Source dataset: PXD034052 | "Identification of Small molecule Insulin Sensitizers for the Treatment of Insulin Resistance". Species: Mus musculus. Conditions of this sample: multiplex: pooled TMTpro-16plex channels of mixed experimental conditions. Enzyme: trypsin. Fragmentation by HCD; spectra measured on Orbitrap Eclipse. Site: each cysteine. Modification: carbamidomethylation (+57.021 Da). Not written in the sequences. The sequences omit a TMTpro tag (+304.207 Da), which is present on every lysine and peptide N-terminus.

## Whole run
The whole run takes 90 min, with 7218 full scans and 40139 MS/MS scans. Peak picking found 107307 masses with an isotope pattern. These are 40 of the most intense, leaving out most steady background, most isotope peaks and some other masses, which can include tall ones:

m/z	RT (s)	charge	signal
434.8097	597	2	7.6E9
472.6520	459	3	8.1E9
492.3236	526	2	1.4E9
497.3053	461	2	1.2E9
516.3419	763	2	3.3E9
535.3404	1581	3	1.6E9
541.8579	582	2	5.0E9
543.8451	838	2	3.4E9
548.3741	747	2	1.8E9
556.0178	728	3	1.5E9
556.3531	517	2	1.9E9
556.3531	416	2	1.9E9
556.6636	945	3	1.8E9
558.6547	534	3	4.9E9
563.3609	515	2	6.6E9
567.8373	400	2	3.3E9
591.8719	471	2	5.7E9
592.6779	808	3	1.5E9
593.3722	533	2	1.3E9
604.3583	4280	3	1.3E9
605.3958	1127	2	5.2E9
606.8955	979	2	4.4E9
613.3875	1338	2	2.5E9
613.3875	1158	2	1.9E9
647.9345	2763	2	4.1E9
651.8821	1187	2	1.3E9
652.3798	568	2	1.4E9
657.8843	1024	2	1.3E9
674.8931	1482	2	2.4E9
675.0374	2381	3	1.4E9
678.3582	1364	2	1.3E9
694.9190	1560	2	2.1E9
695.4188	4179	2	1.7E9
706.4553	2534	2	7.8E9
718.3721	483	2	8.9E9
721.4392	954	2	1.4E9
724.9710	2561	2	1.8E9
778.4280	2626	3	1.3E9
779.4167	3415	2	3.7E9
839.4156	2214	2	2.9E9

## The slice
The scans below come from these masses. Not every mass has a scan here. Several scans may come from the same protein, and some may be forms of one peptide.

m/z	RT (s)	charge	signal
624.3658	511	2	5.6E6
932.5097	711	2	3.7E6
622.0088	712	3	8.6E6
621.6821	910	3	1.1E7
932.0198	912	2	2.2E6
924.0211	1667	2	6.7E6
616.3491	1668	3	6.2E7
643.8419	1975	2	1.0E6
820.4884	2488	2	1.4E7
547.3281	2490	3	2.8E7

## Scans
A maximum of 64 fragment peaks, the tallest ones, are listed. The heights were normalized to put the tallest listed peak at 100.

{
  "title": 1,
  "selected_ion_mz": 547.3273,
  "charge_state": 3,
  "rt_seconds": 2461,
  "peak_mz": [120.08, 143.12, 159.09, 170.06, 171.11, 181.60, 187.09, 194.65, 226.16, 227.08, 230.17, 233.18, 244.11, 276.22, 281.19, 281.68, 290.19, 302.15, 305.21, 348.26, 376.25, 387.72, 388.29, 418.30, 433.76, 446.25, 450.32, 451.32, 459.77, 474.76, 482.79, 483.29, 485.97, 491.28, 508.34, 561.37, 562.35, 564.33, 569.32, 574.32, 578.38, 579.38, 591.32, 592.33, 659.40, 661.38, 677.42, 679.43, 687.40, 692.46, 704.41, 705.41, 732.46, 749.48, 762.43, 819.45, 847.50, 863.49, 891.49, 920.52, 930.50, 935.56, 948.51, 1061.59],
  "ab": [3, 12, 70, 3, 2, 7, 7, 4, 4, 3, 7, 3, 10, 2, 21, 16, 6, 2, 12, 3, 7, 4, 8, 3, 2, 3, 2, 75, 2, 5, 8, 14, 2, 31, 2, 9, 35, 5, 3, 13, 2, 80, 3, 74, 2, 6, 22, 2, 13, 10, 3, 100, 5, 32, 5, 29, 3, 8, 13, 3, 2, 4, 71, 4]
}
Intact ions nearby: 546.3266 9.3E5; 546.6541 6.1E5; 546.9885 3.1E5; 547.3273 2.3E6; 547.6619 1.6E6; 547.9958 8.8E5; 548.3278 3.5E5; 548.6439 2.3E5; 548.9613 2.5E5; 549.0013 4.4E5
Call: ADTLWGIQK
Match probability: 99%
Not ruled out: -
Protein: L-lactate dehydrogenase A chain (Ldha, P06151)
Fragment assignments:
- b4, 705.41
- y2, 579.38
- y1, 451.32
- b3, 592.33
- b6, 948.51
- immonium W, 159.09
- y2-NH3, 562.35
- y4, 749.48
- b2, 491.28
- a4, 677.42
- y2-NH3++, 281.68
- b5, 891.49
- b4-H2O, 687.40
- b3-H2O, 574.32
- tag ion, 305.21
- int(GI-CO), 143.12
- int(WG), 244.11
- y3, 692.46
- y2-H2O, 561.37
- a5, 863.49
- b1, 376.25
- y2++, 290.19
- y4-NH3, 732.46
- a3, 564.33
- y5, 935.56
- y1++, 226.16
- b7, 1061.59
- a1, 348.26
- a6, 920.52
- b6-H2O, 930.50
- y5-NH3++, 459.77
- int(GI), 171.11

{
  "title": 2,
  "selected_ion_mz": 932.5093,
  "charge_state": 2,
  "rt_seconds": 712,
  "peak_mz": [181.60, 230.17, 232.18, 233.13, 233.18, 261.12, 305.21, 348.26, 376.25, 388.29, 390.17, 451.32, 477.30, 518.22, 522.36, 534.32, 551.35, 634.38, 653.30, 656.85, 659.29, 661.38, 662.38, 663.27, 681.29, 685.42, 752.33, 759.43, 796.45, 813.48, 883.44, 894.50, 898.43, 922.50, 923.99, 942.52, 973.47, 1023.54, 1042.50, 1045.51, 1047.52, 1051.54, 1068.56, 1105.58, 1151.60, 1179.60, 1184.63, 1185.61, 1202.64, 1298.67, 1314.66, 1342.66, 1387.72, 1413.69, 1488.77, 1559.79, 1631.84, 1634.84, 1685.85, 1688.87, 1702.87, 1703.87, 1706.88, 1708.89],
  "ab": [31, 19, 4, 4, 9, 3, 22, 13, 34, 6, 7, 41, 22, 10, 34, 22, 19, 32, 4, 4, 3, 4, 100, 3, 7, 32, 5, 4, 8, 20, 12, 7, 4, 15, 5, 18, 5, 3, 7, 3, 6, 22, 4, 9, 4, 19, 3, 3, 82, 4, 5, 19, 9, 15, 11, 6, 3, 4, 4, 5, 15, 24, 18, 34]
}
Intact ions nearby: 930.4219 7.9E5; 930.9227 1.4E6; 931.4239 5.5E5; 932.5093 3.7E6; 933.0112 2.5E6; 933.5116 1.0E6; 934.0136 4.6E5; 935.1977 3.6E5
Call: ATGQPYEQYAK
Match probability: 99%
Not ruled out: -
Protein: Cyclin-G-associated kinase (Gak, Q99KY4) (or a close relative)
Fragment assignments:
- b4, 662.38
- y7, 1202.64
- y1, 451.32
- y2, 522.36
- b1, 376.25
- y3, 685.42
- a4, 634.38
- tag ion, 305.21
- b3, 534.32
- b7, 1051.54
- b2, 477.30
- y4, 813.48
- b9, 1342.66
- b8, 1179.60
- y5, 942.52
- b6, 922.50
- b10, 1413.69
- a1, 348.26
- y10, 1488.77
- int(QPYE), 518.22
- y9, 1387.72
- y6, 1105.58
- y4-NH3, 796.45
- a6, 894.50
- int(PYE), 390.17
- int(PYEQY), 681.29
- parent-NH3++, 923.99
- a9, 1314.66
- int(PYEQYA), 752.33
- int(PY-CO), 233.13
- b5, 759.43
- a8, 1151.60
- y8-H2O++, 656.85
- y7-H2O, 1184.63
- a7, 1023.54
- y7-NH3, 1185.61
- int(PY), 261.12

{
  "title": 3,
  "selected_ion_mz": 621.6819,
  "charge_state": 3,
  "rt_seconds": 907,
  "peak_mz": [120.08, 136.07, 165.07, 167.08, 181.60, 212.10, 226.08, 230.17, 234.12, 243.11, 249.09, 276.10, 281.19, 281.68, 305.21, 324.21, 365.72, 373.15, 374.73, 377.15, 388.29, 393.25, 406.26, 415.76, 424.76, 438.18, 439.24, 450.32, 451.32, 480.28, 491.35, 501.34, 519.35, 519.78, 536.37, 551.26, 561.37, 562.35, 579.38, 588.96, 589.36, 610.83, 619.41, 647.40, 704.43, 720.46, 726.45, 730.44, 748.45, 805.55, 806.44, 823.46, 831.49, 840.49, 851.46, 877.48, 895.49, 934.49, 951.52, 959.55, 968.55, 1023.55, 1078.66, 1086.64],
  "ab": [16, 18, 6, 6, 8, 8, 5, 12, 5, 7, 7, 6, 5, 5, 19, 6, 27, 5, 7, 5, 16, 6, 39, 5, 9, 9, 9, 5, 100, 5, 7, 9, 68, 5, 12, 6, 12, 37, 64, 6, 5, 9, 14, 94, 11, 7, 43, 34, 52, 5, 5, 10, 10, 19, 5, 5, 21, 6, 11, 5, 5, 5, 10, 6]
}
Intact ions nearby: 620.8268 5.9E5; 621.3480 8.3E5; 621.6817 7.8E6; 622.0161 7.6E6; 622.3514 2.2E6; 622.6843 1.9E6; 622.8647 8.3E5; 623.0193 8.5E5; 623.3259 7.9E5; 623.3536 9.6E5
Call: TLQTM[+15.9949]QNFQK
Match probability: 99%
Not ruled out: -
Protein: Charged multivesicular body protein 2b (Chmp2b, Q8BJF9)
Fragment assignments:
- y1, 451.32
- b3, 647.40
- b2, 519.35
- y2, 579.38
- b4, 748.45
- y3, 726.45
- b1, 406.26
- y2-NH3, 562.35
- b4-H2O, 730.44
- b5, 895.49
- y4, 840.49
- tag ion, 305.21
- immonium F, 120.08
- a3, 619.41
- y2-H2O, 561.37
- y5-NH3, 951.52
- y4-NH3, 823.46
- b5-CH4SO, 831.49
- b2-H2O, 501.34
- int(QN), 243.11
- int(TM[+15.9949]), 249.09
- a2, 491.35
- a4, 720.46
- int(M[+15.9949]Q), 276.10
- y2-NH3++, 281.68
- b6, 1023.55
- y5, 968.55
- b6-CH4SO, 959.55
- b5-H2O, 877.48
- int(QTM[+15.9949]), 377.15

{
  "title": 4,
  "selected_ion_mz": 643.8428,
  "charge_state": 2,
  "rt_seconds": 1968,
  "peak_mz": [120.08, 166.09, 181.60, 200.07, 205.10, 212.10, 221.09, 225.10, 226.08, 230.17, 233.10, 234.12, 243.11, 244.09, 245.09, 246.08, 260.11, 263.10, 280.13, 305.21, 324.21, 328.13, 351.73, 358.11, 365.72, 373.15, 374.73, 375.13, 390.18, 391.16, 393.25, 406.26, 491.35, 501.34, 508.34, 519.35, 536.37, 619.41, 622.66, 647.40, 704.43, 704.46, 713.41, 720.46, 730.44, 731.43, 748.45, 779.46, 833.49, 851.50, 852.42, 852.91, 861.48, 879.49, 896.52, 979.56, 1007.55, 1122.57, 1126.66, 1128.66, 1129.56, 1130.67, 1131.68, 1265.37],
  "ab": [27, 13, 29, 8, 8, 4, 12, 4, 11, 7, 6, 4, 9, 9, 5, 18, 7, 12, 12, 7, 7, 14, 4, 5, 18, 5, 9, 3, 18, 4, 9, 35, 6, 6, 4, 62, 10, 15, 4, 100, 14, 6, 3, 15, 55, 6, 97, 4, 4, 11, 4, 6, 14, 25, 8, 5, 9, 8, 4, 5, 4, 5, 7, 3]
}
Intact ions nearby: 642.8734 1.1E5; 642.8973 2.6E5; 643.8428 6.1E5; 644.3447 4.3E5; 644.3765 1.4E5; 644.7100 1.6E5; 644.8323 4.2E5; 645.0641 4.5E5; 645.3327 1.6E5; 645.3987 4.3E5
Against scan 3, this peptide measures about 576.35 Da lighter. The peaks in common include scan 3's b1, b2, b3 and b4.
Call: TLQTMQNF
Match probability: 99%
Not ruled out: -
Protein: Charged multivesicular body protein 2b (Chmp2b, Q8BJF9)
Fragment assignments:
- b3, 647.40
- b4, 748.45
- b2, 519.35
- b4-H2O, 730.44
- b1, 406.26
- immonium F, 120.08
- b5, 879.49
- y3-H2O, 390.18
- a4, 720.46
- a3, 619.41
- b5-H2O, 861.48
- y1, 166.09
- y2-NH3, 263.10
- y2, 280.13
- a5, 851.50
- int(QN), 243.11
- b6, 1007.55
- int(TM-CO), 205.10
- tag ion, 305.21
- int(MQ), 260.11
- a2, 491.35
- b4-NH3, 731.43
- b2-H2O, 501.34
- int(TM), 233.10
- a6, 979.56
- y3-NH3, 391.16

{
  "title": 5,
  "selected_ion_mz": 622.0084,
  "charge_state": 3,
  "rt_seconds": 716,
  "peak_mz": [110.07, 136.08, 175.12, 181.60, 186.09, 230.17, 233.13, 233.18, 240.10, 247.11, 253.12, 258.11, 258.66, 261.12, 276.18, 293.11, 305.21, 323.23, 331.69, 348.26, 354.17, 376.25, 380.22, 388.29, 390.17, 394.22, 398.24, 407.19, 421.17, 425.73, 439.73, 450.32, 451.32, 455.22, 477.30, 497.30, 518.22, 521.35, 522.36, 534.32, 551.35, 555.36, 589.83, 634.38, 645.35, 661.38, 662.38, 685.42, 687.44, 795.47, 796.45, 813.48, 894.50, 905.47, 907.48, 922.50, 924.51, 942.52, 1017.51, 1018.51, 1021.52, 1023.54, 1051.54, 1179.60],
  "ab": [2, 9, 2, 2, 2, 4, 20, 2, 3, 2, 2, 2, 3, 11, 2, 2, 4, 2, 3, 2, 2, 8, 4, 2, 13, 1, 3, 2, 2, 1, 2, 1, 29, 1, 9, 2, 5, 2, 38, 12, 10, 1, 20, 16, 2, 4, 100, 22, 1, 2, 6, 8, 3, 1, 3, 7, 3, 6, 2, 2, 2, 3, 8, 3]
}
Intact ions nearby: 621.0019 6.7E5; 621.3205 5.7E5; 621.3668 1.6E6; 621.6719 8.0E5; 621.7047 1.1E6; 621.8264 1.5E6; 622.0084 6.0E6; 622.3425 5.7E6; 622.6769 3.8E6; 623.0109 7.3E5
The same neutral mass as scan 2, in a different charge state and at about the same time. Recurring here: scan 2's b6, b7, b8, y1, y2, y3, y4 and y5.
Call: ATGQPYEQYAK
Match probability: 99%
Not ruled out: -
Protein: Cyclin-G-associated kinase (Gak, Q99KY4) (or a close relative)
Fragment assignments:
- b4, 662.38
- y2, 522.36
- y1, 451.32
- y3, 685.42
- int(PY-CO), 233.13
- a4, 634.38
- int(PYE), 390.17
- b3, 534.32
- int(PY), 261.12
- immonium Y, 136.08
- b2, 477.30
- b1, 376.25
- b7, 1051.54
- y4, 813.48
- b6, 922.50
- y4-NH3, 796.45
- y5, 942.52
- int(QPYE), 518.22
- tag ion, 305.21
- b8, 1179.60
- int(EQ-H2O), 240.10
- a6, 894.50
- y5-H2O, 924.51
- int(YE), 293.11
- int(EQ), 258.11
- y4-H2O, 795.47
- int(GQ), 186.09
- a1, 348.26
- b4-NH3, 645.35
- int(YEQ), 421.17
- b6-NH3, 905.47

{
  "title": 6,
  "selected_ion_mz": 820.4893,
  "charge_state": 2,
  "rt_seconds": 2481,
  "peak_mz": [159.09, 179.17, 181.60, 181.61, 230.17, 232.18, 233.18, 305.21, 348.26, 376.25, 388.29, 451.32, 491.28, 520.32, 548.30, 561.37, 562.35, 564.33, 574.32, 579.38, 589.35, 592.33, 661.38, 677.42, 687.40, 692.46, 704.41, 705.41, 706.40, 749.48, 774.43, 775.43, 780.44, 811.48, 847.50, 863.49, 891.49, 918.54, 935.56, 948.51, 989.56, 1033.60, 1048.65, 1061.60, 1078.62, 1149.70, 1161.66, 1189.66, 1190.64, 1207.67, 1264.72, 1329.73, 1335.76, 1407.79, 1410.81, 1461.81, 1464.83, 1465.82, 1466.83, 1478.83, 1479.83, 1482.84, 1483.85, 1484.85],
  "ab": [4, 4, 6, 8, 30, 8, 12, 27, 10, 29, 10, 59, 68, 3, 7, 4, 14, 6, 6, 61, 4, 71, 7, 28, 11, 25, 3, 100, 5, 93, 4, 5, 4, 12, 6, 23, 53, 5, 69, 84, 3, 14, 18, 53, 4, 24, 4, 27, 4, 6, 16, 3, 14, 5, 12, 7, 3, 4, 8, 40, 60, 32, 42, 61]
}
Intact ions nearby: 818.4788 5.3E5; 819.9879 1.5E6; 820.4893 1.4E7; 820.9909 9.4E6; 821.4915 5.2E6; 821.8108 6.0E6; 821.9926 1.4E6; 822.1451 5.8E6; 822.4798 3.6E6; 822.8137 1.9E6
The same neutral mass as scan 1, in a different charge state and at about the same time. The peaks in common include scan 1's b5, b6, b7, y1, y2, y3, y4 and y5.
Call: ADTLWGIQK
Match probability: 99%
Not ruled out: -
Protein: L-lactate dehydrogenase A chain (Ldha, P06151)
Fragment assignments:
- b4, 705.41
- y4, 749.48
- b6, 948.51
- b3, 592.33
- y5, 935.56
- b2, 491.28
- y2, 579.38
- y1, 451.32
- b5, 891.49
- b7, 1061.60
- b1, 376.25
- a4, 677.42
- b8, 1189.66
- tag ion, 305.21
- y3, 692.46
- y7, 1149.70
- a5, 863.49
- y6, 1048.65
- y8, 1264.72
- y2-NH3, 562.35
- a7, 1033.60
- parent-H2O++, 811.48
- b4-H2O, 687.40
- a1, 348.26
- a3, 564.33
- b3-H2O, 574.32
- y5-NH3, 918.54
- y2-H2O, 561.37
- immonium W, 159.09
- a8, 1161.66

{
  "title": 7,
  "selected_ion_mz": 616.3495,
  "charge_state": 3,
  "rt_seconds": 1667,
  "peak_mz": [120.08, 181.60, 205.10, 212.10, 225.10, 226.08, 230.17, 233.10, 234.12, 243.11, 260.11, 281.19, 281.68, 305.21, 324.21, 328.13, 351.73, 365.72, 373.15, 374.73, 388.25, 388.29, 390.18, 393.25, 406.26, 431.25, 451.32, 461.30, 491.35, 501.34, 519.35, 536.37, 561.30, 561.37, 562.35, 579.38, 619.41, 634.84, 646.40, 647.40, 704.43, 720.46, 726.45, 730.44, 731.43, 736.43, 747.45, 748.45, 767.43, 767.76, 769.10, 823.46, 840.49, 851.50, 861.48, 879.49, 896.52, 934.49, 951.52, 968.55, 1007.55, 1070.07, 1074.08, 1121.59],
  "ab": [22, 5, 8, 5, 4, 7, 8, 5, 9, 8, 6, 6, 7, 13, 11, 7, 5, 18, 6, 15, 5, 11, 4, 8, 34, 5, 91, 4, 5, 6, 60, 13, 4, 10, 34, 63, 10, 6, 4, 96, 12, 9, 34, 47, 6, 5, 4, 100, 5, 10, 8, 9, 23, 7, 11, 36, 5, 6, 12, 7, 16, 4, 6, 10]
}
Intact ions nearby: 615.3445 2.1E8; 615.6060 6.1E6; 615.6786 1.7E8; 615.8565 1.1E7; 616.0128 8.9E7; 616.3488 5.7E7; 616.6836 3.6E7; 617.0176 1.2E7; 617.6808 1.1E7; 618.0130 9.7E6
Relative to scan 3, the neutral mass is about 16.00 Da lighter. The peaks in common include scan 3's b2, b3, b4, y1, y2, y3, y4 and y5. Moved by the same mass: that scan's b5 to 879.49, b6 to 1007.55.
Call: TLQTMQNFQK
Match probability: 99%
Not ruled out: -
Protein: Charged multivesicular body protein 2b (Chmp2b, Q8BJF9)
Fragment assignments:
- b4, 748.45
- b3, 647.40
- y1, 451.32
- y2, 579.38
- b2, 519.35
- b4-H2O, 730.44
- b5, 879.49
- y3, 726.45
- b1, 406.26
- y2-NH3, 562.35
- y4, 840.49
- immonium F, 120.08
- b6, 1007.55
- tag ion, 305.21
- y5-NH3, 951.52
- b5-H2O, 861.48
- y2-H2O, 561.37
- a3, 619.41
- b7, 1121.59
- a4, 720.46
- y4-NH3, 823.46
- int(QN), 243.11
- int(TM-CO), 205.10
- a5, 851.50
- y2-NH3++, 281.68
- y5, 968.55
- b2-H2O, 501.34
- int(MQ), 260.11
- b4-NH3, 731.43
- a2, 491.35
- int(TM), 233.10
- int(QNF), 390.18

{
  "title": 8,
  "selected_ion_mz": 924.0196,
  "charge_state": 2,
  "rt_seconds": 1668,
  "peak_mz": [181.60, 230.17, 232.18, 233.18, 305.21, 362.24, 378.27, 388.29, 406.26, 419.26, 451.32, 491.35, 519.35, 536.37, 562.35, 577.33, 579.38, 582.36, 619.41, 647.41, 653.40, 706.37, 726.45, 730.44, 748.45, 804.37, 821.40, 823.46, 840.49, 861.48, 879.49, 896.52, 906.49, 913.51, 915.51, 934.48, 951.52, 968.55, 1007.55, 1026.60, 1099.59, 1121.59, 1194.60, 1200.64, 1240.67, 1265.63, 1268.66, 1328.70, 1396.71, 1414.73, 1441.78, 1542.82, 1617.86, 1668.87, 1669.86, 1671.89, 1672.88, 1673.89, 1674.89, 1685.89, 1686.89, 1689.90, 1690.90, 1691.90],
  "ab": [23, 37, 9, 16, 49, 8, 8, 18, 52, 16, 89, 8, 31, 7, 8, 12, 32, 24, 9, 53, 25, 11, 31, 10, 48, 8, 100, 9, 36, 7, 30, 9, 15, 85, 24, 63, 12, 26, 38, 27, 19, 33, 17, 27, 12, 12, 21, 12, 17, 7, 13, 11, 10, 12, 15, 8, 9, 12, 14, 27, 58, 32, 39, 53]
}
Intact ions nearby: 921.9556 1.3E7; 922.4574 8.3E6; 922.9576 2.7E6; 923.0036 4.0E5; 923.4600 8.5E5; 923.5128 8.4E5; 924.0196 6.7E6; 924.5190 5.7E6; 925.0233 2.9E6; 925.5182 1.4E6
The same neutral mass as scan 7, in a different charge state and at about the same time. The peaks in common include that scan's b5, b6, b7, y1, y2, y3, y4 and y5.
Call: TLQTMQNFQK
Match probability: 99%
Not ruled out: -
Protein: Charged multivesicular body protein 2b (Chmp2b, Q8BJF9)
Fragment assignments:
- y1, 451.32
- b3, 647.41
- b1, 406.26
- tag ion, 305.21
- b4, 748.45
- b6, 1007.55
- y4, 840.49
- b7, 1121.59
- y2, 579.38
- y3, 726.45
- b2, 519.35
- b5, 879.49
- y7, 1200.64
- y5, 968.55
- parent-NH3++, 915.51
- b8, 1268.66
- y6, 1099.59
- y9, 1441.78
- y8, 1328.70
- y5-NH3, 951.52
- a8, 1240.67
- b4-H2O, 730.44
- a3, 619.41
- y4-NH3, 823.46
- y2-NH3, 562.35
- a1, 378.27
- a2, 491.35
- b5-H2O, 861.48

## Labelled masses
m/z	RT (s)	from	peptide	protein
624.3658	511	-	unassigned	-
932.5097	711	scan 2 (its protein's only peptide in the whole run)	ATGQPYEQYAK	Gak (or a close relative) (rests on one peptide)
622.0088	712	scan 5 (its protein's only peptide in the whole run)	ATGQPYEQYAK	Gak (or a close relative) (rests on one peptide)
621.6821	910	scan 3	TLQTM[+15.9949]QNFQK	Chmp2b
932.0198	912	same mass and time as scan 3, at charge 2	TLQTM[+15.9949]QNFQK	Chmp2b
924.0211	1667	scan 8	TLQTMQNFQK	Chmp2b
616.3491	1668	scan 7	TLQTMQNFQK	Chmp2b
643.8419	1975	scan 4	TLQTMQNF	Chmp2b
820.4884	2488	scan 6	ADTLWGIQK	Ldha
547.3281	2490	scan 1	ADTLWGIQK	Ldha

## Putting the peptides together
- Scans 3, 4, 7 and 8: 2 peptides of Charged multivesicular body protein 2b (Chmp2b, Q8BJF9). These scans cover residues 121-130 of its 213 residues.